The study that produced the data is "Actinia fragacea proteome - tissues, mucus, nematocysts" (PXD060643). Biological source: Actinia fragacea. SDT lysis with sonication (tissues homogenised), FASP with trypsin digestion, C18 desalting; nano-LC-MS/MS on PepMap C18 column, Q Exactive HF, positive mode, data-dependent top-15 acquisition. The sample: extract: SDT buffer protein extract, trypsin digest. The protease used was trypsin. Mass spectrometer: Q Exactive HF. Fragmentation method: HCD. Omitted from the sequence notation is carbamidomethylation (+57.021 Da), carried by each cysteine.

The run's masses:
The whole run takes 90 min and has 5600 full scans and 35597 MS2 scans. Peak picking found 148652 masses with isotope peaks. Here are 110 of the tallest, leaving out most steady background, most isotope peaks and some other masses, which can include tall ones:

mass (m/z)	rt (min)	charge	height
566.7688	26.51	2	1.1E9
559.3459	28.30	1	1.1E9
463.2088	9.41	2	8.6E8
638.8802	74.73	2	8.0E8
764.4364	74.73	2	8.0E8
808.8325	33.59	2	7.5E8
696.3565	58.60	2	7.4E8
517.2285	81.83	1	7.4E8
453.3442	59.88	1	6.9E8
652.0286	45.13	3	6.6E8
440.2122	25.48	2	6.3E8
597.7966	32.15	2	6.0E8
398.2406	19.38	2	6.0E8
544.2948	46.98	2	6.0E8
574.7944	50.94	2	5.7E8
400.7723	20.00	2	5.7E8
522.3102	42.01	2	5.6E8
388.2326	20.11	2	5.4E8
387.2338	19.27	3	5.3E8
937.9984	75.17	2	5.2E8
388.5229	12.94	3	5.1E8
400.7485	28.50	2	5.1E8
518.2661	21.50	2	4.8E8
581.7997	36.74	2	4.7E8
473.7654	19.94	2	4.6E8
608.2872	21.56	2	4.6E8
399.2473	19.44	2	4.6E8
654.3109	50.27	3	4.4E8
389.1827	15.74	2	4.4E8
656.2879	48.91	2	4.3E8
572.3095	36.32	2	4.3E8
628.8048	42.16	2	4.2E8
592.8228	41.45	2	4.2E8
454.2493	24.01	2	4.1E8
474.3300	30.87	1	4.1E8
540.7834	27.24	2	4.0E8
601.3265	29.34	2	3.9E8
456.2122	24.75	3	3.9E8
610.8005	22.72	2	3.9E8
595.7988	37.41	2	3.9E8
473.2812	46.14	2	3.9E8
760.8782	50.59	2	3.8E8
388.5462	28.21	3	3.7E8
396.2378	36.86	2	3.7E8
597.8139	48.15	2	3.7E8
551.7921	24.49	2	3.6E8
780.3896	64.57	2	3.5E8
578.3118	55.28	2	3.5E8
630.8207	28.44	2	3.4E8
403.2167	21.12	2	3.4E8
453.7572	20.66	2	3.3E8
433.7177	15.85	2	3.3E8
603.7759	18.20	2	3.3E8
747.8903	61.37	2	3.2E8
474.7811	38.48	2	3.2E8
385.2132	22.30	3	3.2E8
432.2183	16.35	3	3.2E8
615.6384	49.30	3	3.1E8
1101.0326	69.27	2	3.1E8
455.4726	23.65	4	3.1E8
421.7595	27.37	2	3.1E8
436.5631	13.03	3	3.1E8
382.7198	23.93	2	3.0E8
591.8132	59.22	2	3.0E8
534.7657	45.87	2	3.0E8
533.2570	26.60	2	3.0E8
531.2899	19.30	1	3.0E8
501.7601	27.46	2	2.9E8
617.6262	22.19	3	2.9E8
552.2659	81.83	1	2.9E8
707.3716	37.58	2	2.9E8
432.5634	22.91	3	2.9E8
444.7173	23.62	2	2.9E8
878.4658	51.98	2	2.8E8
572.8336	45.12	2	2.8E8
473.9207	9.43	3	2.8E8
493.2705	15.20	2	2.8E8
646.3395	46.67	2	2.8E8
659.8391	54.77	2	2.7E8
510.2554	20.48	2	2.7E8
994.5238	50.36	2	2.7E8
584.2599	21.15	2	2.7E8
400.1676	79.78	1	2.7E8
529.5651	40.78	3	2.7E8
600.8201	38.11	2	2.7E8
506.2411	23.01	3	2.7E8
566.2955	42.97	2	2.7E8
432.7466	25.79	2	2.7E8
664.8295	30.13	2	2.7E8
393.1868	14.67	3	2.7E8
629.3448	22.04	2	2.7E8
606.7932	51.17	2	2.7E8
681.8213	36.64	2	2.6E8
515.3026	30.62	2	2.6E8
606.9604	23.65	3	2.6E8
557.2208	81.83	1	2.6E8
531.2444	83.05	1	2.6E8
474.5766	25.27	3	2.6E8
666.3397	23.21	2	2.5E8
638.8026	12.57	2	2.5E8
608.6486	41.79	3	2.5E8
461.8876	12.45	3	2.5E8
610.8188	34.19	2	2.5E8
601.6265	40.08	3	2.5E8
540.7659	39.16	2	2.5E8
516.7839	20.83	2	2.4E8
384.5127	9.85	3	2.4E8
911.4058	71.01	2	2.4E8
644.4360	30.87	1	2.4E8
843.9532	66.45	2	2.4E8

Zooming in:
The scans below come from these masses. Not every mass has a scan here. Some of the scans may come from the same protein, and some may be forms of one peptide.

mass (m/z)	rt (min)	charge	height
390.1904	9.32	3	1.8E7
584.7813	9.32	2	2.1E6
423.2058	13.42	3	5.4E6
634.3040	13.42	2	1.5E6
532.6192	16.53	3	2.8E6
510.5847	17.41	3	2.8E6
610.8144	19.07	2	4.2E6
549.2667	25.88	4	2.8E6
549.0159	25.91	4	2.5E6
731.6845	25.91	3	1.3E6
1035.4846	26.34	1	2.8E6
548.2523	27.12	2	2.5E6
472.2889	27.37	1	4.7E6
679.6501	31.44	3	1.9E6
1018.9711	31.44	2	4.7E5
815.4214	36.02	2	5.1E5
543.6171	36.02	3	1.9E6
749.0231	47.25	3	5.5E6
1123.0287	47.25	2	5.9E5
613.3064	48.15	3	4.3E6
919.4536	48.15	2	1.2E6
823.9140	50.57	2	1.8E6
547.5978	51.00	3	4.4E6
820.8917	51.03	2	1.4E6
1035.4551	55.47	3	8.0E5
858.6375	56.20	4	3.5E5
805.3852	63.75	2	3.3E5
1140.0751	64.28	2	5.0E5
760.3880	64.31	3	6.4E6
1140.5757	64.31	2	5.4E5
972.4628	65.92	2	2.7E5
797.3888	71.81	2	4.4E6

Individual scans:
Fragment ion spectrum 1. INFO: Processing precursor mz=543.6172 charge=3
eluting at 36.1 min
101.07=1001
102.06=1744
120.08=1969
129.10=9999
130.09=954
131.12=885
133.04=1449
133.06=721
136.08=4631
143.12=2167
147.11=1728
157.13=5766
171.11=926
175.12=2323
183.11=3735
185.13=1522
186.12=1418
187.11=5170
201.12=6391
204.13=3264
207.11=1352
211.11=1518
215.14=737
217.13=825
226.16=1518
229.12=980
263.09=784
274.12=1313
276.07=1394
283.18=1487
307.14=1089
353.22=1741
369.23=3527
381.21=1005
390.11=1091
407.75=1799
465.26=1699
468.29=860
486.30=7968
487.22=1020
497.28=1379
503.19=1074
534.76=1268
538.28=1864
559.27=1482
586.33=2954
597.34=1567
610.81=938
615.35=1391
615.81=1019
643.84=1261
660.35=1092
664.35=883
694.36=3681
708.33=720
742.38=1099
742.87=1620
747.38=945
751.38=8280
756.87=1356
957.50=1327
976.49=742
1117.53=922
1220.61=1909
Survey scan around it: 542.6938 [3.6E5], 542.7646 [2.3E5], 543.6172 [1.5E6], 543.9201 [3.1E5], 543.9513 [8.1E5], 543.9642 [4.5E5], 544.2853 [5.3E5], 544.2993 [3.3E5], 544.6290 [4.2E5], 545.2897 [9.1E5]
Labelled peaks: 129.10 is y1-18, 486.30 is y5, 201.12 is a2, 187.11 is y2-17, 204.13 is y2, 102.06 is a1, 147.11 is y1, 597.34 is y6-18, 211.11 is b2-18, 283.18 is int(PGK), 559.27 is y10^2, 133.04 is immonium C(cam), 186.12 is y2-18, 615.35 is y6, 957.50 is y9, 390.11 is int(CDN), 503.19 is int(LCDN), 615.81 is y11^2, 381.21 is b4-18, 229.12 is b2, 130.09 is y1-17, 1117.53 is y10
Candidate: EVGLLCDNIEPGKGK (prob. 0.99)
Source protein: Golgi apparatus protein 1-like isoform X1 (LOC116292546, A0A6P8HIS0, Actinia tenebrosa)

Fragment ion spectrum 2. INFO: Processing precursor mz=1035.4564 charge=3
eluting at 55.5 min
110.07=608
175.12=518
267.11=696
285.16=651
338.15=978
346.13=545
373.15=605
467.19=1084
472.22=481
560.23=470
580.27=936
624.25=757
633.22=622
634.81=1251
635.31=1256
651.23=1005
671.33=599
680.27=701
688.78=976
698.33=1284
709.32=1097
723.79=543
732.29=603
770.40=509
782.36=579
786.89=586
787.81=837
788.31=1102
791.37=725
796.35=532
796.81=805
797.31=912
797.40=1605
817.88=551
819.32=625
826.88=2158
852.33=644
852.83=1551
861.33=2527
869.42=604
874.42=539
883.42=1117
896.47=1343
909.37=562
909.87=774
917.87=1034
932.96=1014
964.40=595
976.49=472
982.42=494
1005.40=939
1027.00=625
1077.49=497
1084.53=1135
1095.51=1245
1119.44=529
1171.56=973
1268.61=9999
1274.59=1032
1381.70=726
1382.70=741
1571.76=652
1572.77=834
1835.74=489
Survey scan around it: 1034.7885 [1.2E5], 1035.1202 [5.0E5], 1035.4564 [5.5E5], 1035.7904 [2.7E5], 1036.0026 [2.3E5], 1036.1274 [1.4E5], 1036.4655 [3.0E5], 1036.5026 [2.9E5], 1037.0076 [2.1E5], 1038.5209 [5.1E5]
Labelled peaks: 797.40 is y6, 896.47 is y7, 698.33 is y5, 1084.53 is y9, 651.23 is b5, 688.78 is b11^2, 1005.40 is b8, 624.25 is b10^2, 267.11 is b2, 819.32 is b7, 633.22 is b5-18, 110.07 is immonium H, 732.29 is b12^2, 723.79 is b12-17^2, 1119.44 is b9, 175.12 is y1, 560.23 is b9^2
Candidate: EHCH[Oxidation]APAWNQESDELPTGMVVSCLYR as its M+2 isotope (prob. 0.85); alternatively EH[Oxidation]CHAPAWNQESDELPTGMVVSCLYR as its M+2 isotope (prob. 0.10)
Localization is not certain.
Source protein: Golgi apparatus protein 1-like isoform X1 (LOC116292546, A0A6P8HIS0, Actinia tenebrosa)

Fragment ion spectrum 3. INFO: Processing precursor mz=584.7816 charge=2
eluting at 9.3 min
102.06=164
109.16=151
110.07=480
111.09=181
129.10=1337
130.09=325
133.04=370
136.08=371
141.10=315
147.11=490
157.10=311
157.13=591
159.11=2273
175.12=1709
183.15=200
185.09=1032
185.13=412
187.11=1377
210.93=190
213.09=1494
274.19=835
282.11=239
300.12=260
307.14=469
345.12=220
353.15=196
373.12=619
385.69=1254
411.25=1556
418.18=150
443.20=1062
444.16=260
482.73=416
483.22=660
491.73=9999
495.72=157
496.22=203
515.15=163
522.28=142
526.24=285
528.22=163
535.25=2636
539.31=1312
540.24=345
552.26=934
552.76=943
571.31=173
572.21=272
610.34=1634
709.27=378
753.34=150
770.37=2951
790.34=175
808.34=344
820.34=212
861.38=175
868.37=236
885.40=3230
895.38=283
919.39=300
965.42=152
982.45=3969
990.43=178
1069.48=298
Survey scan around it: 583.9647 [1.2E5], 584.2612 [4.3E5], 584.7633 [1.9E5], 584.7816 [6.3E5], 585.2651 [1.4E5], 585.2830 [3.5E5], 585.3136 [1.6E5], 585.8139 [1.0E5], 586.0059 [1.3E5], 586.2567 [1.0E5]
Labelled peaks: 491.73 is y8^2, 982.45 is y8, 885.40 is y7, 770.37 is y6, 535.25 is y9^2, 159.11 is a2, 175.12 is y1, 610.34 is y5, 411.25 is y3, 213.09 is int(PD), 187.11 is b2, 539.31 is y4, 385.69 is y6^2, 443.20 is y7^2, 185.09 is int(SP), 274.19 is y2, 483.22 is y8-17^2, 373.12 is int(PDC), 110.07 is immonium H, 482.73 is y8-18^2, 709.27 is int(PDCAQH), 133.04 is immonium C(cam), 157.10 is int(SP-28), 1069.48 is y9, 526.24 is y9-18^2, 895.38 is b8, 572.21 is int(PDCAQ), 300.12 is int(SPD), 444.16 is int(PDCA), 282.11 is int(SPD-18), 868.37 is y7-17, 965.42 is y8-17, 753.34 is y6-17, 522.28 is y4-17
Candidate: VSPDCAQHVR (prob. 0.99)
Source protein: Golgi apparatus protein 1-like isoform X1 (LOC116292546, A0A6P8HIS0, Actinia tenebrosa)

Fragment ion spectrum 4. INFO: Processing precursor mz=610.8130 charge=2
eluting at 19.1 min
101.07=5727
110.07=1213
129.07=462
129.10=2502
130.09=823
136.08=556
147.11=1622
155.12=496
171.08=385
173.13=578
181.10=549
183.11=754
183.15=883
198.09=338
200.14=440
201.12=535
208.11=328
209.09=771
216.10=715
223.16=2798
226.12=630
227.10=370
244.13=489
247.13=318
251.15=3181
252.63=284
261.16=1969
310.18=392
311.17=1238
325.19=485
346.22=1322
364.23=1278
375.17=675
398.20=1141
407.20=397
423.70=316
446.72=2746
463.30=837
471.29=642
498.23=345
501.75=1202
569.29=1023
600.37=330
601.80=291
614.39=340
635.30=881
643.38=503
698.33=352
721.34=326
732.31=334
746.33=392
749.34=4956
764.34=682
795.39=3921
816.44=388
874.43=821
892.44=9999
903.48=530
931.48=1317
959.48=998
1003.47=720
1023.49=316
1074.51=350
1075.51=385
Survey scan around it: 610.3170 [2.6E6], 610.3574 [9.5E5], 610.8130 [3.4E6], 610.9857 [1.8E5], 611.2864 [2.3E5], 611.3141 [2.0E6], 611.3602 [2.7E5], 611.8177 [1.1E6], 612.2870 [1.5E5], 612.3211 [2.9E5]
Labelled peaks: 892.44 is y8, 101.07 is immonium Q, 795.39 is y7, 446.72 is y8^2, 129.10 is y1-18, 147.11 is y1, 311.17 is b3-18, 501.75 is y9-18^2, 398.20 is y7^2, 569.29 is y5, 130.09 is y1-17, 874.43 is y8-18, 209.09 is int(PE-18), 183.11 is b2-18, 1003.47 is y9-17, 216.10 is int(SQ), 226.12 is int(QP), 173.13 is a2, 136.08 is immonium Y, 201.12 is b2, 310.18 is y2, 1075.51 is b10 13C, 227.10 is int(PE), 698.33 is y6, 1074.51 is b10, 198.09 is int(SQ-18), 601.80 is parent-18^2
Candidate: LSQPPEGTTYK (prob. 0.99)
Source protein: Ubiquitin-conjugating enzyme E2 variant 1-like (LOC116297361, A0A6P8I8M2, Actinia tenebrosa)

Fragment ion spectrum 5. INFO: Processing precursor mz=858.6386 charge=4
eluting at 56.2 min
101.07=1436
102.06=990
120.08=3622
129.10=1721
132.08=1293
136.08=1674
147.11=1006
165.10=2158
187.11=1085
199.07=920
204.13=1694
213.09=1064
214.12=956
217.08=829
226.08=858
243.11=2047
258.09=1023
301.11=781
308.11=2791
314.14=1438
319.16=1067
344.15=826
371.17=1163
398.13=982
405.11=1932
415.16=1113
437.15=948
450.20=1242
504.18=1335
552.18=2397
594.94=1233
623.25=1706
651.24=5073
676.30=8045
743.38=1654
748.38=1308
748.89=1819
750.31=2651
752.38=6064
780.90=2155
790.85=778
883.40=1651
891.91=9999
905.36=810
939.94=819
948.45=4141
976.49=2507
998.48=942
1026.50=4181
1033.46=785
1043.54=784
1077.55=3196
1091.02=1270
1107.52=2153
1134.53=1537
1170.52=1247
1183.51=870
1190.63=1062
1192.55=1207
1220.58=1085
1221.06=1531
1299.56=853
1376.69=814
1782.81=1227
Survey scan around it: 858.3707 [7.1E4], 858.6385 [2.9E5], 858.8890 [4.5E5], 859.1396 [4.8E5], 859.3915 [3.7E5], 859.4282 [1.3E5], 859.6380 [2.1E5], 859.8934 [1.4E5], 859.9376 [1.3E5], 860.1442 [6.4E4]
Labelled peaks: none made
Candidate: unknown

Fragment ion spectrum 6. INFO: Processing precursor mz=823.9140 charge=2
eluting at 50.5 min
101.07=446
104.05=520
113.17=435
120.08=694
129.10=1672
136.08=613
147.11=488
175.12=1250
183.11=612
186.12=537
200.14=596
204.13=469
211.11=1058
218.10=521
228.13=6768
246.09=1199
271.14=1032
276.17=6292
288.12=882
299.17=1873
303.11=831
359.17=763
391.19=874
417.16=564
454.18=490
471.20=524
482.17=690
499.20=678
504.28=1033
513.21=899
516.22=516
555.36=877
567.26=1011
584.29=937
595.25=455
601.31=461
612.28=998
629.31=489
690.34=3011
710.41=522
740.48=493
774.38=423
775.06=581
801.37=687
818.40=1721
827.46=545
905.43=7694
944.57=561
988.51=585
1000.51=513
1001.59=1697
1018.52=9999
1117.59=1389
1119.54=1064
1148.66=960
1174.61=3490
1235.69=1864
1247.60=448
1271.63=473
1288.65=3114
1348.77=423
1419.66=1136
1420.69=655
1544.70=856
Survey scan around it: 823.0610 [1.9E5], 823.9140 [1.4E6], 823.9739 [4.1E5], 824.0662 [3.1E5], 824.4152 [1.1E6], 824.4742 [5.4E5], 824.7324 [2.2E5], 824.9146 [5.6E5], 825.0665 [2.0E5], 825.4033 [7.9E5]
Labelled peaks: 1018.52 is y9, 905.43 is y8, 228.13 is b2, 276.17 is y2, 1174.61 is y11, 1288.65 is y12, 690.34 is y6, 818.40 is y7, 1117.59 is y10, 175.12 is y1, 246.09 is int(NM), 211.11 is b2-17, 504.28 is y4, 271.14 is int(NGV), 612.28 is b6-17, 513.21 is b5-17, 391.19 is y3, 303.11 is int(MNG), 359.17 is b3, 801.37 is y7-17, 200.14 is a2, 417.16 is int(NMNG), 218.10 is int(NM-28), 104.05 is immonium M, 1000.51 is y9-18, 629.31 is b6, 1271.63 is y12-17, 601.31 is a6, 101.07 is immonium Q
Candidate: INMNGVLSQGELDTR (prob. 0.99)
Source protein: Ubiquitin-conjugating enzyme E2 variant 1-like (LOC116297361, A0A6P8I8M2, Actinia tenebrosa)

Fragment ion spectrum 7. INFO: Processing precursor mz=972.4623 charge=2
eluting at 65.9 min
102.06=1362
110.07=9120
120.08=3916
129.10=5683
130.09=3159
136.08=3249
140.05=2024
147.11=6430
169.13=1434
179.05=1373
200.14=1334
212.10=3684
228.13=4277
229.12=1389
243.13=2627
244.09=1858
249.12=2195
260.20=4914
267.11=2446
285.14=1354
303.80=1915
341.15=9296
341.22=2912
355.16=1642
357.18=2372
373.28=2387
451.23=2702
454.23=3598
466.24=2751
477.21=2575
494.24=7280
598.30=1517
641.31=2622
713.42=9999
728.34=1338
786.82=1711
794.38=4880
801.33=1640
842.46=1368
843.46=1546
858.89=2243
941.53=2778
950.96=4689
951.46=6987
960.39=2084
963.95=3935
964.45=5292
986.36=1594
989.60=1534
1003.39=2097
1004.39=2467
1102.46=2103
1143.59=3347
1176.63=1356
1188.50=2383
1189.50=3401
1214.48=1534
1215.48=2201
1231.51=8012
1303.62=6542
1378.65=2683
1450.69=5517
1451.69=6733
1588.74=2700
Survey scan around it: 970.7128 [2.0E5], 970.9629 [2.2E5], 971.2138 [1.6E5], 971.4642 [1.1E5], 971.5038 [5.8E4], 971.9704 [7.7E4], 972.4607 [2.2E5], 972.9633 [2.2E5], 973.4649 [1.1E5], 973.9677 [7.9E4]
Labelled peaks: 713.42 is y6, 341.15 is int(EPN), 110.07 is immonium H, 1231.51 is b10, 494.24 is b4, 1451.69 is y12 13C, 1303.62 is y11, 147.11 is y1, 129.10 is y1-18, 1450.69 is y12, 964.45 is parent-17^2 13C, 260.20 is y2, 794.38 is y13^2, 228.13 is b2, 963.95 is parent-17^2, 120.08 is immonium F, 212.10 is int(PN), 454.23 is int(PNEL), 1143.59 is y10, 130.09 is y1-17, 941.53 is y8, 466.24 is a4, 243.13 is int(IE), 641.31 is b5, 267.11 is int(EH), 373.28 is y3, 357.18 is b3, 858.89 is y14^2, 1102.46 is b9, 1003.39 is b8, 244.09 is int(NE), 801.33 is b6, 229.12 is int(VE), 842.46 is y7, 102.06 is immonium E, 285.14 is int(HF), 200.14 is a2
Candidate: [Carbamyl]-AIEHFCSDVEPNELLK (prob. 0.80); alternatively anything else (prob. 0.20)
Source protein: Golgi apparatus protein 1-like isoform X1 (LOC116292546, A0A6P8HIS0, Actinia tenebrosa), if the peptide is right

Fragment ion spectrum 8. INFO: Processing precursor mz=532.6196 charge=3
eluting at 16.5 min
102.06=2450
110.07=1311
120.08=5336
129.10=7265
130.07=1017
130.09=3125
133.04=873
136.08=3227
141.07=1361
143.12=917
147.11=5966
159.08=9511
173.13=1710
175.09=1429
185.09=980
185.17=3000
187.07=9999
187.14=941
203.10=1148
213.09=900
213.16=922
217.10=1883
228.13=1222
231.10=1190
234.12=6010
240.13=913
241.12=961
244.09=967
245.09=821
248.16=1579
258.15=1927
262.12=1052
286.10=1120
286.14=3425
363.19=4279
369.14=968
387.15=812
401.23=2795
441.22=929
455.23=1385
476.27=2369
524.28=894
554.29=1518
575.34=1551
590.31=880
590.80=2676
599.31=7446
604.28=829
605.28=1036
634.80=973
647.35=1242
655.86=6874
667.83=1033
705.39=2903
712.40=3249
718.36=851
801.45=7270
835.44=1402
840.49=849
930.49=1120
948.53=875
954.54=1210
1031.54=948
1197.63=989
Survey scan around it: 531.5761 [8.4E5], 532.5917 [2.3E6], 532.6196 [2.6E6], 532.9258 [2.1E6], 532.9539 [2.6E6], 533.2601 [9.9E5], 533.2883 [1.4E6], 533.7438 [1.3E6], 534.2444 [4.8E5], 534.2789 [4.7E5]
Labelled peaks: none made
Candidate: unassigned

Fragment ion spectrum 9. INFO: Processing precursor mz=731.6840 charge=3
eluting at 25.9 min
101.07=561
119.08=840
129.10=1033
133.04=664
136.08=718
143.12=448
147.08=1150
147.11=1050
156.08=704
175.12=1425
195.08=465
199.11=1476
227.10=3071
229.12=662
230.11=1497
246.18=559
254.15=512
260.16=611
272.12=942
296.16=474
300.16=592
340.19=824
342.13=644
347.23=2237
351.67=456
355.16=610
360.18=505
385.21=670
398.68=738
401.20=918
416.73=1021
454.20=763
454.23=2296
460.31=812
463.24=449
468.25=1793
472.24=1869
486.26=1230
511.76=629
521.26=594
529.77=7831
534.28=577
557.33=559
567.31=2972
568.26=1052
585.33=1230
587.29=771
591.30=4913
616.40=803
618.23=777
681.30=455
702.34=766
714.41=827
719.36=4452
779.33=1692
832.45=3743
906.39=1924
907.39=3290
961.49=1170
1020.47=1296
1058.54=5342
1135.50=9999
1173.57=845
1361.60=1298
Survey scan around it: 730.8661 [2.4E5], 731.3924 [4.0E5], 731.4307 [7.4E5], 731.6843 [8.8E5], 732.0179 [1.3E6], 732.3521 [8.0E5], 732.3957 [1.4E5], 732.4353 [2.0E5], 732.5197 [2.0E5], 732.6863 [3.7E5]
Labelled peaks: 1135.50 is b9, 529.77 is y9^2, 1058.54 is y9, 591.30 is y5, 719.36 is y6, 832.45 is y7, 907.39 is b7, 227.10 is int(PE), 454.23 is int(QLDP), 472.24 is y8-18^2, 468.25 is int(PELQ), 779.33 is b6, 230.11 is b2, 199.11 is int(PE-28), 175.12 is y1, 1361.60 is b11, 1020.47 is b8, 961.49 is y8, 568.26 is b9^2, 416.73 is y7^2, 1173.57 is y10, 340.19 is int(PEL), 587.29 is y10^2, 702.34 is y6-17, 454.20 is b7^2, 136.08 is immonium Y, 133.04 is immonium C(cam), 229.12 is int(LD), 342.13 is int(DPE), 521.26 is y9-17^2, 534.28 is y4, 101.07 is immonium Q, 360.18 is y6^2, 296.16 is y5^2, 351.67 is y6-17^2, 681.30 is b11^2, 463.24 is y3
Candidate: TQYRDDQLDPELQGACKR (prob. 0.99)
Source protein: Golgi apparatus protein 1-like isoform X1 (LOC116292546, A0A6P8HIS0, Actinia tenebrosa)

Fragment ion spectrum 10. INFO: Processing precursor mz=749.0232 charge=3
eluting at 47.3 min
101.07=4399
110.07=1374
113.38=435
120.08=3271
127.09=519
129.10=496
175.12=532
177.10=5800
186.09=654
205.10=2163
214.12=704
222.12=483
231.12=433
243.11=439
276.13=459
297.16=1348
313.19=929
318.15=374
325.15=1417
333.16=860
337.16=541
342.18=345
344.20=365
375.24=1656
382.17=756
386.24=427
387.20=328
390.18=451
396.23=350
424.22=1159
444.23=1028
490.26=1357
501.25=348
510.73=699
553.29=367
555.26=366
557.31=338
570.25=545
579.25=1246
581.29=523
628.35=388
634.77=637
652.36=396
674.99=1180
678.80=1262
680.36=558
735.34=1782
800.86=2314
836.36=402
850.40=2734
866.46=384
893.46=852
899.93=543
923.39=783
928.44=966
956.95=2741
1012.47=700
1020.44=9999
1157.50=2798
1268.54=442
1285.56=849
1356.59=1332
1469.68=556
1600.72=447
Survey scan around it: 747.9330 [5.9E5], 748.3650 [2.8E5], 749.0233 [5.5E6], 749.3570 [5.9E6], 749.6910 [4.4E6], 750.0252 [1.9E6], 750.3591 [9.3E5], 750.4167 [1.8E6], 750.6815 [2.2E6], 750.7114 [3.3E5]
Labelled peaks: 1020.44 is y9, 177.10 is a2, 101.07 is immonium Q, 120.08 is immonium F, 1157.50 is y10, 956.95 is y18^2, 850.40 is y15^2, 800.86 is y14^2, 205.10 is b2, 735.34 is y13^2, 375.24 is y3, 110.07 is immonium H, 490.26 is y4, 1356.59 is y12, 678.80 is y12^2, 579.25 is y10^2, 444.23 is int(MLAQ), 928.44 is y17^2, 313.19 is int(LAQ), 333.16 is b3, 1285.56 is y11, 923.39 is y8, 214.12 is int(GGV), 1012.47 is y19-17^2, 510.73 is y9^2, 186.09 is int(QG), 634.77 is y11-17^2, 1469.68 is y13, 570.25 is y10-18^2, 899.93 is y16^2, 337.16 is int(AQH), 175.12 is y1, 276.13 is int(FQ), 390.18 is b4, 1600.72 is y14, 1268.54 is y11-17, 243.11 is int(QGG), 231.12 is int(VM), 836.36 is y7, 344.20 is int(VML), 342.18 is int(QGGV), 387.20 is int(GVVM)
Candidate: GFQGGVVMLAQHPSCADDISR (prob. 0.99)
Source protein: Golgi apparatus protein 1-like isoform X1 (LOC116292546, A0A6P8HIS0, Actinia tenebrosa)

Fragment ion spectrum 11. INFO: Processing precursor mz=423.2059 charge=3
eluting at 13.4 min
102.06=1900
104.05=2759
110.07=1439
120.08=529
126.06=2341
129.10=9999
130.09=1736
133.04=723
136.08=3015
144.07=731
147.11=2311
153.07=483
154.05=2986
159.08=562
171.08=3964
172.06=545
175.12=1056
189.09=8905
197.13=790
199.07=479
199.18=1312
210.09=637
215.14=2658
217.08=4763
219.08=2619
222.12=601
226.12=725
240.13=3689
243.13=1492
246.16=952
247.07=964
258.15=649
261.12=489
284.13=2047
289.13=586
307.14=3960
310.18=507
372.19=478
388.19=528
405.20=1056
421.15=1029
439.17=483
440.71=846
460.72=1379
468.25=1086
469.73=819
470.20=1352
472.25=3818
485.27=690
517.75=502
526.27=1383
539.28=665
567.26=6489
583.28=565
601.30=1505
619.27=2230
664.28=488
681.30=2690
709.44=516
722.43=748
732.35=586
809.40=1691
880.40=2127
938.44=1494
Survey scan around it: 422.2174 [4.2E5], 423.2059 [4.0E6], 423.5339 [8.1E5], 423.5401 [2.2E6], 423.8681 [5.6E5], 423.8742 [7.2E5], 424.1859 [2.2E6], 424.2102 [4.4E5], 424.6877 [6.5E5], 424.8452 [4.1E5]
Labelled peaks: 129.10 is y1-18, 189.09 is a2, 567.26 is y4, 217.08 is b2, 307.14 is y2, 240.13 is int(EK-18), 136.08 is immonium Y, 681.30 is y5, 215.14 is int(EI-28), 147.11 is y1, 284.13 is y4^2, 102.06 is immonium E, 130.09 is y1-17, 809.40 is y6, 938.44 is y7, 243.13 is int(EI), 526.27 is y8^2, 460.72 is y7-18^2, 470.20 is y3, 405.20 is y6^2, 421.15 is int(PYC), 469.73 is y7^2, 133.04 is immonium C(cam), 485.27 is int(IEKN), 258.15 is int(EK), 289.13 is y2-18, 517.75 is y8-17^2, 261.12 is int(PY), 664.28 is y5-17, 199.07 is b2-18, 372.19 is int(EKN)
Candidate: SEIEKNPYCK (prob. 0.99)
Source protein: Golgi apparatus protein 1-like isoform X1 (LOC116292546, A0A6P8HIS0, Actinia tenebrosa)

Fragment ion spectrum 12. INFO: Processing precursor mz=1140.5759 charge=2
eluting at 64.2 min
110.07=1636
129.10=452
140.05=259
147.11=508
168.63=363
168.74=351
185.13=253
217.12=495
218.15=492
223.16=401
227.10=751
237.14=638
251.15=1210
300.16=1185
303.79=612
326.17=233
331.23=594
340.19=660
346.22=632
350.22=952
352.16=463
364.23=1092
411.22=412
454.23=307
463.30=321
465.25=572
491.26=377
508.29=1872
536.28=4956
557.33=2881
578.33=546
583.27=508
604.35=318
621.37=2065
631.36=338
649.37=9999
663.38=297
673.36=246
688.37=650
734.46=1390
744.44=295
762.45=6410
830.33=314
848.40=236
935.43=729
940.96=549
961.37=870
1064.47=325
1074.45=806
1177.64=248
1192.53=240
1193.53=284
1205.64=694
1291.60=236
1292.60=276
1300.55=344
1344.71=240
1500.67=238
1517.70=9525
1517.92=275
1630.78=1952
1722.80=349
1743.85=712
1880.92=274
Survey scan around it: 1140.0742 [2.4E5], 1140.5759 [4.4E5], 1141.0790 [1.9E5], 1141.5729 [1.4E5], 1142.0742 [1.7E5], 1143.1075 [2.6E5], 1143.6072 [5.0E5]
Labelled peaks: 649.37 is b6, 1517.70 is y13, 762.45 is b7, 536.28 is b5, 557.33 is y5, 621.37 is a6, 1630.78 is y14, 508.29 is a5, 110.07 is immonium H, 734.46 is a7, 251.15 is int(HL), 300.16 is b3, 364.23 is int(HLI), 350.22 is int(VHL), 227.10 is int(PE), 935.43 is y8, 1743.85 is y15, 340.19 is int(IPE), 688.37 is y6, 237.14 is int(VH), 331.23 is y3, 465.25 is int(LDVH), 940.96 is y16^2, 147.11 is y1, 583.27 is int(PEVQE), 218.15 is y2, 352.16 is int(DVH), 129.10 is y1-18, 411.22 is int(PELA), 223.16 is int(HL-28), 1722.80 is b15, 631.36 is b6-18, 1064.47 is y9, 463.30 is int(VHLI), 454.23 is int(PEVQ), 744.44 is b7-18, 1193.53 is y10 13C, 1292.60 is y11 13C, 1880.92 is y16, 185.13 is b2, 1192.53 is y10, 1344.71 is b12, 1500.67 is y13-17, 848.40 is y7, 1291.60 is y11, 326.17 is int(PEV)
Candidate: ALDVHLIPEVQESCMPELAK as its M+1 isotope (prob. 0.99)
Source protein: Golgi apparatus protein 1-like isoform X1 (LOC116292546, A0A6P8HIS0, Actinia tenebrosa)

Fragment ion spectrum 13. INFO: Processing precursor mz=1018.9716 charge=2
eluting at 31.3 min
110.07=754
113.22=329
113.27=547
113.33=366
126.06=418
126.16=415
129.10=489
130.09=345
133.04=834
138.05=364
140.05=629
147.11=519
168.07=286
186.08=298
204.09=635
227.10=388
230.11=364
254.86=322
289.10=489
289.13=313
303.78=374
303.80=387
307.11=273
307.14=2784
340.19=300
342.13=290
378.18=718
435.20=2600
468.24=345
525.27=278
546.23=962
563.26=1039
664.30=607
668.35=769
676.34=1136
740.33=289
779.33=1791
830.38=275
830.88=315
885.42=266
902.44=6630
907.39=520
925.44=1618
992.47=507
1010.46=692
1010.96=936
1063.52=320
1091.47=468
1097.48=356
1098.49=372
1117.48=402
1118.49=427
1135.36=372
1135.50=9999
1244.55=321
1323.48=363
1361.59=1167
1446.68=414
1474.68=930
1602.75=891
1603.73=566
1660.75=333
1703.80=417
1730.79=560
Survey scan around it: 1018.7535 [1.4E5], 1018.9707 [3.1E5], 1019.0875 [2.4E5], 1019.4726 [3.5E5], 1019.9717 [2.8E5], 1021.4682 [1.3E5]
Against scan 9, this peptide measures about 156.10 Da lighter. Shared peaks include that scan's b2, b6, b7, b9 and b11. Shifted by that mass: scan 9's y3 to 307.14 (y2 here), y4 to 378.18 (y3 here), y5 to 435.20 (y4 here), y6 to 563.26 (y5 here), y7 to 676.34 (y6 here).
Labelled peaks: 1135.50 is b9, 902.44 is y8, 307.14 is y2, 435.20 is y4, 779.33 is b6, 1361.59 is b11, 676.34 is y6, 563.26 is y5, 546.23 is y5-17, 1010.96 is parent-17^2 13C, 1474.68 is b12, 1602.75 is b13, 133.04 is immonium C(cam), 378.18 is y3, 1010.46 is parent-17^2, 664.30 is b5, 1730.79 is b15, 907.39 is b7, 147.11 is y1, 129.10 is y1-18, 289.10 is int(GAC), 1118.49 is b9-17, 1446.68 is a12, 1117.48 is b9-18, 227.10 is int(PE), 230.11 is b2, 130.09 is y1-17, 468.24 is int(PELQ), 830.88 is b14^2 13C, 289.13 is y2-18, 340.19 is int(PEL), 342.13 is int(DPE), 525.27 is int(PELQG), 830.38 is b14^2, 885.42 is y8-17
Candidate: TQYRDDQLDPELQGACK (prob. 0.99)
Source protein: Golgi apparatus protein 1-like isoform X1 (LOC116292546, A0A6P8HIS0, Actinia tenebrosa)

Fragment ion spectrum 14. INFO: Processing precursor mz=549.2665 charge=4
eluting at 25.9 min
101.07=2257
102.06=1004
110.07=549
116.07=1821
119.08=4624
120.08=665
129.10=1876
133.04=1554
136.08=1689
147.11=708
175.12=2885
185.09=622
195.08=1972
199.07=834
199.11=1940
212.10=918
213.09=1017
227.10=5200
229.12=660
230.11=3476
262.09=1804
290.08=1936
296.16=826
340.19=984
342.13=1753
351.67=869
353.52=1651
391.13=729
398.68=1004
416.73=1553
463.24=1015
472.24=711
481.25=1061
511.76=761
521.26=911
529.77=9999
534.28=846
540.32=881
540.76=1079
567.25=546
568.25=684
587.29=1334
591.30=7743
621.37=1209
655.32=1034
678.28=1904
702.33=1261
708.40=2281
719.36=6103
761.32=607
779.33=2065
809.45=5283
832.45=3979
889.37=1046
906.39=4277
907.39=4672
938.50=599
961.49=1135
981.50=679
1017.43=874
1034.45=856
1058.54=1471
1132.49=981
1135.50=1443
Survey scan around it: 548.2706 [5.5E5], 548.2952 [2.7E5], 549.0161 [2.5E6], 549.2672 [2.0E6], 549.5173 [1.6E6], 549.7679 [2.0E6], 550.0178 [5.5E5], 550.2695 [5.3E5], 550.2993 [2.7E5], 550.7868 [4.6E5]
Labelled peaks: 529.77 is y9^2, 591.30 is y5, 719.36 is y6, 227.10 is int(PE), 907.39 is b7, 832.45 is y7, 230.11 is b2, 175.12 is y1, 101.07 is immonium Q, 779.33 is b6, 199.11 is int(PE-28), 342.13 is int(DPE), 136.08 is immonium Y, 353.52 is y9^3, 133.04 is immonium C(cam), 416.73 is y7^2, 1058.54 is y9, 1135.50 is b9, 587.29 is y10^2, 702.33 is y6-17, 961.49 is y8, 481.25 is y8^2, 889.37 is b7-18, 655.32 is y16^3, 213.09 is b2-17, 463.24 is y3, 102.06 is immonium E, 340.19 is int(PEL), 212.10 is b2-18, 521.26 is y9-17^2, 351.67 is y6-17^2, 534.28 is y4, 296.16 is y5^2, 472.24 is y12^3, 568.25 is b9^2, 229.12 is int(LD), 761.32 is b6-18
Candidate: TQYRDDQLDPELQGACKR as its M+1 isotope (prob. 0.99)
Source protein: Golgi apparatus protein 1-like isoform X1 (LOC116292546, A0A6P8HIS0, Actinia tenebrosa)

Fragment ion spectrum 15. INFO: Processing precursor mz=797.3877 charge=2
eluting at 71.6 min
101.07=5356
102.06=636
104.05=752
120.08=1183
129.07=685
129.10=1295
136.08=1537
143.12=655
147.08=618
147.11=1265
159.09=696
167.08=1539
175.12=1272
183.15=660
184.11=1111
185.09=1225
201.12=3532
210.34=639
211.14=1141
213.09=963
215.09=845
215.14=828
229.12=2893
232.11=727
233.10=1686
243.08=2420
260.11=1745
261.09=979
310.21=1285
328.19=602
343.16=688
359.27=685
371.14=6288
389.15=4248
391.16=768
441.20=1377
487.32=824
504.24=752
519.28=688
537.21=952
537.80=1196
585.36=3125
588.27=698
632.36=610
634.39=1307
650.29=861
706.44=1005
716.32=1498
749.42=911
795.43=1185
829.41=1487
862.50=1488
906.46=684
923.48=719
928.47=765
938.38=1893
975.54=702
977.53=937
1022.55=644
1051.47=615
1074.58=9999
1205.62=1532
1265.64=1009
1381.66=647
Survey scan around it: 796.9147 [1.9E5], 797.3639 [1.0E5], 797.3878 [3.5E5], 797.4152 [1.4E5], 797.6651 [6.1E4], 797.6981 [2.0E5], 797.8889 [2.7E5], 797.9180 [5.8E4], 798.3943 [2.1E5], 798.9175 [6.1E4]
Labelled peaks: 1074.58 is y9, 371.14 is b3-18, 101.07 is immonium Q, 389.15 is b3, 243.08 is b2-18, 260.11 is int(MQ), 233.10 is a2, 1205.62 is y10, 716.32 is int(PDIDFQ), 862.50 is y7, 441.20 is int(PDID), 634.39 is y5, 129.10 is y1-18, 147.11 is y1, 185.09 is int(PD-28), 537.80 is y9^2, 120.08 is immonium F, 261.09 is b2, 213.09 is int(PD), 977.53 is y8, 749.42 is y6, 487.32 is y4, 391.16 is int(DFQ), 104.05 is immonium M, 504.24 is int(IDFQ), 232.11 is int(MQ-28), 588.27 is int(PDIDF), 359.27 is y3, 102.06 is a1
Candidate: EMQMPDIDFQLVK (prob. 0.99)
Source protein: Golgi apparatus protein 1-like isoform X1 (LOC116292546, A0A6P8HIS0, Actinia tenebrosa)
Likely interfering peptide: DIVDQVQYLDSLGK [z=2] - 229.12 is b2, 328.19 is b3, 519.28 is y5, 632.36 is y6, 795.43 is y7, 923.48 is y8, 1022.55 is y9, 1265.64 is y11

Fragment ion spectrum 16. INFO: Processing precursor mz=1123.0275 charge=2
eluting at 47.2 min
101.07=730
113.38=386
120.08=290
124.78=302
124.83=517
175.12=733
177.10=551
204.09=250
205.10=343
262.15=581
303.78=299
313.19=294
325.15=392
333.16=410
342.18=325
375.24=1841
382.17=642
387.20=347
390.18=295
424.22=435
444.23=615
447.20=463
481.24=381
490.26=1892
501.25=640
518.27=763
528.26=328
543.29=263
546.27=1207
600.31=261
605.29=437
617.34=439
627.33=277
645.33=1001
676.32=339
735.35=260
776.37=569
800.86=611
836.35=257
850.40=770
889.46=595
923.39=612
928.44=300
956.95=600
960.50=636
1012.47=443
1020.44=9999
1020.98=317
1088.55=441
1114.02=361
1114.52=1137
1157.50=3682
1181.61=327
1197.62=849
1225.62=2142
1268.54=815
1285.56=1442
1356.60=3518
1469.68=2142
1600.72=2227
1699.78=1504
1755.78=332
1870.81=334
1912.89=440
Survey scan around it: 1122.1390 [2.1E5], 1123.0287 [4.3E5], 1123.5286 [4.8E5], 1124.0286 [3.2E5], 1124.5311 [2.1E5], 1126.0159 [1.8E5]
The same neutral mass as scan 10, in a different charge state and at about the same time. Shared peaks include scan 10's y12, y13, y13^2, y14, y14^2, y15^2, y17^2 and y18^2.
Labelled peaks: 1020.44 is y9, 1157.50 is y10, 1356.60 is y12, 1600.72 is y14, 1225.62 is b12, 1469.68 is y13, 490.26 is y4, 375.24 is y3, 1699.78 is y15, 1285.56 is y11, 546.27 is b6, 1114.52 is parent-17^2, 645.33 is b7, 1197.62 is a12, 1268.54 is y11-17, 850.40 is y15^2, 518.27 is a6, 175.12 is y1, 101.07 is immonium Q, 960.50 is b10, 444.23 is int(MLAQ), 923.39 is y8, 800.86 is y14^2, 956.95 is y18^2, 889.46 is b9, 262.15 is y2, 776.37 is b8, 177.10 is a2, 447.20 is b5, 1012.47 is y19-17^2, 1088.55 is b11, 1912.89 is y18, 617.34 is a7, 605.29 is y5, 333.16 is b3, 1114.02 is parent-18^2, 387.20 is int(GVVM), 205.10 is b2, 676.32 is y6, 1870.81 is b18, 1755.78 is b17, 528.26 is b6-18, 342.18 is int(QGGV), 1020.98 is y19^2, 928.44 is y17^2, 390.18 is b4, 313.19 is int(LAQ), 120.08 is immonium F, 627.33 is b7-18, 735.35 is y13^2, 836.35 is y7
Candidate: GFQGGVVMLAQHPSCADDISR (prob. 0.99)
Source protein: Golgi apparatus protein 1-like isoform X1 (LOC116292546, A0A6P8HIS0, Actinia tenebrosa)

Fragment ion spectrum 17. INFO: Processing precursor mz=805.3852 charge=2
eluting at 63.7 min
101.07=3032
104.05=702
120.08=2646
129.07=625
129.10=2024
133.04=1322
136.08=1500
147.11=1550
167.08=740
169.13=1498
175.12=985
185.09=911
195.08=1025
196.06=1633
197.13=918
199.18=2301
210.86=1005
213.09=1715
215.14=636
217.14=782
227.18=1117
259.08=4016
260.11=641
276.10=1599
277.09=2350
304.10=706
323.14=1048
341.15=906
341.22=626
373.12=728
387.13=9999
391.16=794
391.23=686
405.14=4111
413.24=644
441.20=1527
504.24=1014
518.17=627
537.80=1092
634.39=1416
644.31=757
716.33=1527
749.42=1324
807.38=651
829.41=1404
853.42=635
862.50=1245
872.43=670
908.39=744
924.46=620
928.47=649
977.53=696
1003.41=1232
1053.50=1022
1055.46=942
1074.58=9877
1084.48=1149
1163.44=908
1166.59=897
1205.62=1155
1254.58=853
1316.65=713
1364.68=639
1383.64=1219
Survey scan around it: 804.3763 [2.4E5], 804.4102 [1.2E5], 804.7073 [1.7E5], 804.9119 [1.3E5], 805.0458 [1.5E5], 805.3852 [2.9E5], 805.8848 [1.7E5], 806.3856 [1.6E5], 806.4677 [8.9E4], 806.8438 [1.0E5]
Against scan 15, the neutral mass is about 16.00 Da heavier. Recurring here: that scan's y1, y5, y6, y7, y8, y9, y9^2 and y10. Shifted by that mass: scan 15's b2 to 277.09, b3 to 405.14.
Labelled peaks: 387.13 is b3-18, 1074.58 is y9, 405.14 is b3, 259.08 is b2-18, 101.07 is immonium Q, 120.08 is immonium F, 277.09 is b2, 129.10 is y1-18, 213.09 is b2-64, 276.10 is int(M[Oxidation]Q), 147.11 is y1, 441.20 is int(PDID), 716.33 is int(PDIDFQ), 634.39 is y5, 749.42 is y6, 862.50 is y7, 1205.62 is y10, 537.80 is y9^2, 504.24 is int(IDFQ), 341.15 is b3-64, 391.16 is int(DFQ), 1316.65 is y11-17, 104.05 is immonium M, 977.53 is y8, 260.11 is int(QM), 518.17 is b4-18, 341.22 is int(QLV)
Candidate: EM[Oxidation]QMPDIDFQLVK (prob. 0.99)
Source protein: Golgi apparatus protein 1-like isoform X1 (LOC116292546, A0A6P8HIS0, Actinia tenebrosa)

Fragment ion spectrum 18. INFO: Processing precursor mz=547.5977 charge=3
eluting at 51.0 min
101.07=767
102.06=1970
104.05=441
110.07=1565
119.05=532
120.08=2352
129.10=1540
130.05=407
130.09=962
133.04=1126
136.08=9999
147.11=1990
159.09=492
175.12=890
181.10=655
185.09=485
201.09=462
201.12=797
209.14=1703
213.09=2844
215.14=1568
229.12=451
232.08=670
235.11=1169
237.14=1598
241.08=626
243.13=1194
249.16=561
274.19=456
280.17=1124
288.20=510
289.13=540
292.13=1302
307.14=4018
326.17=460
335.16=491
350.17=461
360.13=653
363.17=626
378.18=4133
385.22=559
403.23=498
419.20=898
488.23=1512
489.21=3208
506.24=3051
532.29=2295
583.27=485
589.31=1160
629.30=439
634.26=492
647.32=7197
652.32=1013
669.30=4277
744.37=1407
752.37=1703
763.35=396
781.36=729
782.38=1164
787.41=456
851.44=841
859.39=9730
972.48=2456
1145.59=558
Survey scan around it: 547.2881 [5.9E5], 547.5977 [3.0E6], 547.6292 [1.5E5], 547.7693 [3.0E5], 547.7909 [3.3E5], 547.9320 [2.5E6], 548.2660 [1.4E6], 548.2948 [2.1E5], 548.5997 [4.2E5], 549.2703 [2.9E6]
Labelled peaks: 136.08 is immonium Y, 859.39 is b7, 647.32 is b5, 669.30 is y5, 378.18 is y3, 307.14 is y2, 489.21 is y4-17, 506.24 is y4, 213.09 is int(DP), 972.48 is b8, 120.08 is immonium F, 532.29 is b4, 147.11 is y1, 129.10 is y1-18, 488.23 is y4-18, 744.37 is b6, 292.13 is int(YQ), 235.11 is a2, 782.38 is y6, 133.04 is immonium C(cam), 130.09 is y1-17, 419.20 is b3, 201.12 is int(LD-28), 101.07 is immonium Q, 232.08 is int(AC), 360.13 is int(QAC), 363.17 is int(YQA), 385.22 is int(RLD), 289.13 is y2-18, 335.16 is y5^2, 185.09 is int(DP-28), 326.17 is int(LDP), 229.12 is int(LD), 629.30 is b5-18
Candidate: DFRLDPDLYQACK (prob. 0.99)
Source protein: Golgi apparatus protein 1-like isoform X1 (LOC116292546, A0A6P8HIS0, Actinia tenebrosa)

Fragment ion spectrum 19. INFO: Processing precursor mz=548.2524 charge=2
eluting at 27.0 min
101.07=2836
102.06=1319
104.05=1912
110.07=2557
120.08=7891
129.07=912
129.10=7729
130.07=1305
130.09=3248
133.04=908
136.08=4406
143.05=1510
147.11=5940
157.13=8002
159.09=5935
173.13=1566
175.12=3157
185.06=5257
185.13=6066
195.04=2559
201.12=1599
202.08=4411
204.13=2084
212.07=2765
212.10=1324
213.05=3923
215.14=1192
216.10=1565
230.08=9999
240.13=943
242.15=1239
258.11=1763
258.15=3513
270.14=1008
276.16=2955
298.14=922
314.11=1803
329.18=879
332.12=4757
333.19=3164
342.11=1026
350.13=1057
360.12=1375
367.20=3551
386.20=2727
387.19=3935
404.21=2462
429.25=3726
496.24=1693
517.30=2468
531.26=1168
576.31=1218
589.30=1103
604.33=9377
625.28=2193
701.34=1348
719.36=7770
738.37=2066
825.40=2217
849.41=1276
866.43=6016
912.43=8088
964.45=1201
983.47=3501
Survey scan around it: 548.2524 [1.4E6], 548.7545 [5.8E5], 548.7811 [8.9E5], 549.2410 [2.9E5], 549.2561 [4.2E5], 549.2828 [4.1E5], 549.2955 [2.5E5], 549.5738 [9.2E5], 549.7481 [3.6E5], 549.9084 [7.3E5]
Labelled peaks: 230.08 is b2, 604.33 is y5, 120.08 is immonium F, 719.36 is y6, 129.10 is y1-18, 866.43 is y7, 147.11 is y1, 332.12 is int(FDS-18), 202.08 is a2, 387.19 is y3-17, 213.05 is b2-17, 258.15 is y2-18, 130.09 is y1-17, 276.16 is y2, 101.07 is immonium Q, 212.07 is b2-18, 386.20 is y3-18, 517.30 is y4, 404.21 is y3, 258.11 is int(QE), 201.12 is int(SL), 173.13 is int(SL-28), 360.12 is b3-17, 701.34 is y6-18, 102.06 is immonium E, 242.15 is int(LQ), 350.13 is int(FDS), 329.18 is int(SLQ)
Candidate: DNFDSLQEK (prob. 0.99)
Source protein: Golgi apparatus protein 1-like isoform X1 (LOC116292546, A0A6P8HIS0, Actinia tenebrosa)
Likely interfering peptide: LASSLEEYGK [z=2] - 185.13 is b2, 204.13 is y2, 367.20 is y3, 496.24 is y4, 625.28 is y5, 738.37 is y6, 825.40 is y7, 912.43 is y8, 983.47 is y9

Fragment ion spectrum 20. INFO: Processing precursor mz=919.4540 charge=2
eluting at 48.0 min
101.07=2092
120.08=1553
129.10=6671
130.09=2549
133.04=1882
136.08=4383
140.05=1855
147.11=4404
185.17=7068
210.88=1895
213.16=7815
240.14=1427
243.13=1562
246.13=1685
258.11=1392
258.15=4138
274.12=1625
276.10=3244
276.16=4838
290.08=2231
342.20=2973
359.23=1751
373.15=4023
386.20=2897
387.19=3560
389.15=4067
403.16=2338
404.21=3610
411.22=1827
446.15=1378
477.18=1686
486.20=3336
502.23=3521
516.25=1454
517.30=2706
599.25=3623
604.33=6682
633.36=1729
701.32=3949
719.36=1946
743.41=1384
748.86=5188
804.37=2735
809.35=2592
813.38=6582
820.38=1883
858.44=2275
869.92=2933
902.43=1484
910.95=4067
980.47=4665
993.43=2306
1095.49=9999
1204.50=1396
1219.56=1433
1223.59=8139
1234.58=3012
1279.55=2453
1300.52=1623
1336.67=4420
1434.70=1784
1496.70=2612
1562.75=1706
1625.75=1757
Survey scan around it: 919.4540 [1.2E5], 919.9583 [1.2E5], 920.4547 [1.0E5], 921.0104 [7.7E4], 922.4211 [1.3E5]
Against scan 19, this peptide measures about 742.40 Da heavier. The peaks in common include scan 19's y1, y2, y3, y4, y5 and y6.
Labelled peaks: 1095.49 is y9, 1223.59 is y10, 213.16 is b2, 185.17 is a2, 604.33 is y5, 129.10 is y1-18, 813.38 is y13^2, 748.86 is y12^2, 276.16 is y2, 980.47 is y8, 1336.67 is y11, 147.11 is y1, 258.15 is y2-18, 910.95 is parent-17^2, 404.21 is y3, 387.19 is y3-17, 502.23 is b4, 1234.58 is b10, 342.20 is b3, 869.92 is y14^2, 386.20 is y3-18, 804.37 is y13-18^2, 517.30 is y4, 1496.70 is y12, 130.09 is y1-17, 403.16 is int(LEC), 858.44 is b7, 290.08 is int(EC), 101.07 is immonium Q, 719.36 is y6, 133.04 is immonium C(cam), 1434.70 is b12, 1625.75 is y13, 1562.75 is b13, 246.13 is int(CL-28), 274.12 is int(CL), 243.13 is int(LE), 120.08 is immonium F, 516.25 is int(LECL), 258.11 is int(QE), 743.41 is b6
Candidate: VLECLKDNFDSLQEK (prob. 0.99)
Source protein: Golgi apparatus protein 1-like isoform X1 (LOC116292546, A0A6P8HIS0, Actinia tenebrosa)

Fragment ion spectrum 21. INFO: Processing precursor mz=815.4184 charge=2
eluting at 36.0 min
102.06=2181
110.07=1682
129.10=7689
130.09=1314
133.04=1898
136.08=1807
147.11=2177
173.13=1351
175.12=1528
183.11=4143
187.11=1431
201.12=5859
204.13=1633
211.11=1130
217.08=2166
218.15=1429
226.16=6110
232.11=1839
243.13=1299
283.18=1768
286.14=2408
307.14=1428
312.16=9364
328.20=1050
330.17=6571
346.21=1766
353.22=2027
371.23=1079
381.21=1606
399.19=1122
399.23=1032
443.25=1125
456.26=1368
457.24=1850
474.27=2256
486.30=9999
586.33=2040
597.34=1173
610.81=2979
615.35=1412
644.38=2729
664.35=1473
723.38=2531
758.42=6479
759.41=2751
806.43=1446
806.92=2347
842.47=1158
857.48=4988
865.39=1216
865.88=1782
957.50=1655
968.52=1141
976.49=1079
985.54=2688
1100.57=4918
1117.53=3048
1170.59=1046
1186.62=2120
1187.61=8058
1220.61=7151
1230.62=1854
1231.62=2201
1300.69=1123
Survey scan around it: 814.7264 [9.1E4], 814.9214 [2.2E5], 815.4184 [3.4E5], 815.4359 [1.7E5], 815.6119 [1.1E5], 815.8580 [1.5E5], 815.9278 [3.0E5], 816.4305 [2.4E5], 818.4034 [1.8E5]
Labelled peaks: 486.30 is y5, 129.10 is y1-18, 201.12 is a2, 1117.53 is y10, 286.14 is b3, 1231.62 is y11 13C, 102.06 is a1, 147.11 is y1, 133.04 is immonium C(cam), 1230.62 is y11, 283.18 is int(PGK), 957.50 is y9, 204.13 is y2, 381.21 is b4-18, 187.11 is y2-17, 615.35 is y6, 130.09 is y1-17, 597.34 is y6-18, 842.47 is y8, 211.11 is b2-18, 371.23 is a4, 399.23 is b4
Candidate: EVGLLCDNIEPGKGK as its M+1 isotope (prob. 0.99)
Source protein: Golgi apparatus protein 1-like isoform X1 (LOC116292546, A0A6P8HIS0, Actinia tenebrosa)

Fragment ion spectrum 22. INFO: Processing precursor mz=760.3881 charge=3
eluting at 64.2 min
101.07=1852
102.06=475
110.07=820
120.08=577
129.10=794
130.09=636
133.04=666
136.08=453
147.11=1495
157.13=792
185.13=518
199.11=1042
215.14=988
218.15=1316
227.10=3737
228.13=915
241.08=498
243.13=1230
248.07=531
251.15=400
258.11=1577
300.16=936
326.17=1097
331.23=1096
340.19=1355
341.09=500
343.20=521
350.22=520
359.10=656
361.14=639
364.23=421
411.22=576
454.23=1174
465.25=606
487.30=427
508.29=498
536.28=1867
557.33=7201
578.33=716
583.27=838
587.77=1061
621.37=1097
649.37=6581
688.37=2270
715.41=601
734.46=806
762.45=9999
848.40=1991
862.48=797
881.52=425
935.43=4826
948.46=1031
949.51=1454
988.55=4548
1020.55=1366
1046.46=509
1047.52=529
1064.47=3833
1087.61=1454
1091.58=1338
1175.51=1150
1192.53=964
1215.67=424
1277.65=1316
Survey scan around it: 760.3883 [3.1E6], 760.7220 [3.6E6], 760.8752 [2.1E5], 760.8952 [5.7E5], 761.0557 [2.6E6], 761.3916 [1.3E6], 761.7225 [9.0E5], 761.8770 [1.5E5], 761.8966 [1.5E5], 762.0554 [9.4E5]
Labelled peaks: 762.45 is b7, 557.33 is y5, 649.37 is b6, 935.43 is y8, 988.55 is b9, 1064.47 is y9, 227.10 is int(PE), 688.37 is y6, 848.40 is y7, 536.28 is b5, 101.07 is immonium Q, 258.11 is int(QE), 147.11 is y1, 1087.61 is b10, 340.19 is int(IPE), 218.15 is y2, 454.23 is int(PEVQ), 1175.51 is y10-17, 326.17 is int(PEV), 621.37 is a6, 331.23 is y3, 587.77 is y10-18^2, 199.11 is int(PE-28), 1192.53 is y10, 300.16 is b3, 228.13 is int(VQ), 583.27 is int(PEVQE), 110.07 is immonium H, 734.46 is a7, 129.10 is y1-18, 157.13 is a2, 133.04 is immonium C(cam), 130.09 is y1-17, 465.25 is int(LDVH), 411.22 is int(PELA), 248.07 is int(SC), 350.22 is int(VHL), 185.13 is b2, 1046.46 is y9-18, 508.29 is a5, 102.06 is immonium E, 1215.67 is b11, 364.23 is int(HLI), 251.15 is int(HL)
Candidate: ALDVHLIPEVQESCMPELAK (prob. 0.99)
Source protein: Golgi apparatus protein 1-like isoform X1 (LOC116292546, A0A6P8HIS0, Actinia tenebrosa)
Likely interfering peptide: IEGEAASFLDQIAR [z=2] - 243.13 is b2, 487.30 is y4, 715.41 is y6, 862.48 is y7, 949.51 is y8, 1020.55 is y9, 1091.58 is y10, 1277.65 is y12

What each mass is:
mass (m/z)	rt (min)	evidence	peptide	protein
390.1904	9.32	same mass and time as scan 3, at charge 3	VSPDCAQHVR	Golgi apparatus protein 1-like isoform X1 (A0A6P8HIS0)
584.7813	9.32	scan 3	VSPDCAQHVR	Golgi apparatus protein 1-like isoform X1 (A0A6P8HIS0)
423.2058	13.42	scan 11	SEIEKNPYCK	Golgi apparatus protein 1-like isoform X1 (A0A6P8HIS0)
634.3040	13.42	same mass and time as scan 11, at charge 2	SEIEKNPYCK	Golgi apparatus protein 1-like isoform X1 (A0A6P8HIS0)
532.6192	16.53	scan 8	unassigned	-
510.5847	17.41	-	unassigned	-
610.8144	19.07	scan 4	LSQPPEGTTYK	Ubiquitin-conjugating enzyme E2 variant 1-like (A0A6P8I8M2)
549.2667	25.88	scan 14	TQYRDDQLDPELQGACKR as its M+1 isotope	Golgi apparatus protein 1-like isoform X1 (A0A6P8HIS0)
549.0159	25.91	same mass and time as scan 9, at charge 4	TQYRDDQLDPELQGACKR	Golgi apparatus protein 1-like isoform X1 (A0A6P8HIS0)
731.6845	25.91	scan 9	TQYRDDQLDPELQGACKR	Golgi apparatus protein 1-like isoform X1 (A0A6P8HIS0)
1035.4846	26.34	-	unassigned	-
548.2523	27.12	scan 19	DNFDSLQEK	Golgi apparatus protein 1-like isoform X1 (A0A6P8HIS0)
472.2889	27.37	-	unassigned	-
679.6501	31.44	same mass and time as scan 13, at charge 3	TQYRDDQLDPELQGACK	Golgi apparatus protein 1-like isoform X1 (A0A6P8HIS0)
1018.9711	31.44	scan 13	TQYRDDQLDPELQGACK	Golgi apparatus protein 1-like isoform X1 (A0A6P8HIS0)
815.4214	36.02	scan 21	EVGLLCDNIEPGKGK as its M+1 isotope	Golgi apparatus protein 1-like isoform X1 (A0A6P8HIS0)
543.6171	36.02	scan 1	EVGLLCDNIEPGKGK	Golgi apparatus protein 1-like isoform X1 (A0A6P8HIS0)
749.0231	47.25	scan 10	GFQGGVVMLAQHPSCADDISR	Golgi apparatus protein 1-like isoform X1 (A0A6P8HIS0)
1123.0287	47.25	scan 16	GFQGGVVMLAQHPSCADDISR	Golgi apparatus protein 1-like isoform X1 (A0A6P8HIS0)
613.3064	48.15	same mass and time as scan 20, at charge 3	VLECLKDNFDSLQEK	Golgi apparatus protein 1-like isoform X1 (A0A6P8HIS0)
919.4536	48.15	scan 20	VLECLKDNFDSLQEK	Golgi apparatus protein 1-like isoform X1 (A0A6P8HIS0)
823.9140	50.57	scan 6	INMNGVLSQGELDTR	Ubiquitin-conjugating enzyme E2 variant 1-like (A0A6P8I8M2)
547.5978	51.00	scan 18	DFRLDPDLYQACK	Golgi apparatus protein 1-like isoform X1 (A0A6P8HIS0)
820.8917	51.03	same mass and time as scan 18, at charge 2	DFRLDPDLYQACK	Golgi apparatus protein 1-like isoform X1 (A0A6P8HIS0)
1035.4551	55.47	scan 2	EHCH[Oxidation]APAWNQESDELPTGMVVSCLYR as its M+2 isotope (site uncertain)	Golgi apparatus protein 1-like isoform X1 (A0A6P8HIS0)
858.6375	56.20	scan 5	unassigned	-
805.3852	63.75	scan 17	EM[Oxidation]QMPDIDFQLVK	Golgi apparatus protein 1-like isoform X1 (A0A6P8HIS0)
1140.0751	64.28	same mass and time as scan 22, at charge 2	ALDVHLIPEVQESCMPELAK	Golgi apparatus protein 1-like isoform X1 (A0A6P8HIS0)
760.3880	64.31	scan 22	ALDVHLIPEVQESCMPELAK	Golgi apparatus protein 1-like isoform X1 (A0A6P8HIS0)
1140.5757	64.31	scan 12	ALDVHLIPEVQESCMPELAK as its M+1 isotope	Golgi apparatus protein 1-like isoform X1 (A0A6P8HIS0)
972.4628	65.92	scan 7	[Carbamyl]-AIEHFCSDVEPNELLK (uncertain)	Golgi apparatus protein 1-like isoform X1 (A0A6P8HIS0), if the peptide is right
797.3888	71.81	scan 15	EMQMPDIDFQLVK	Golgi apparatus protein 1-like isoform X1 (A0A6P8HIS0)

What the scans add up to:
- Scans 1, 2, 3, 9, 10, 11, 12, 13, 14, 15, 16, 17, 18, 19, 20, 21 and 22: 12 peptides of Golgi apparatus protein 1-like isoform X1 (LOC116292546, A0A6P8HIS0, Actinia tenebrosa). These scans cover residues 88-108, 165-174, 536-548, 553-578, 586-595, 602-621, 818-832, 844-856, 901-918 and 978-992 of its 1141 residues. Scan 7 may belong here too.
- Scans 4 and 6: 2 peptides of Ubiquitin-conjugating enzyme E2 variant 1-like (LOC116297361, A0A6P8I8M2, Actinia tenebrosa). These scans cover residues 84-98 and 131-141 of its 141 residues.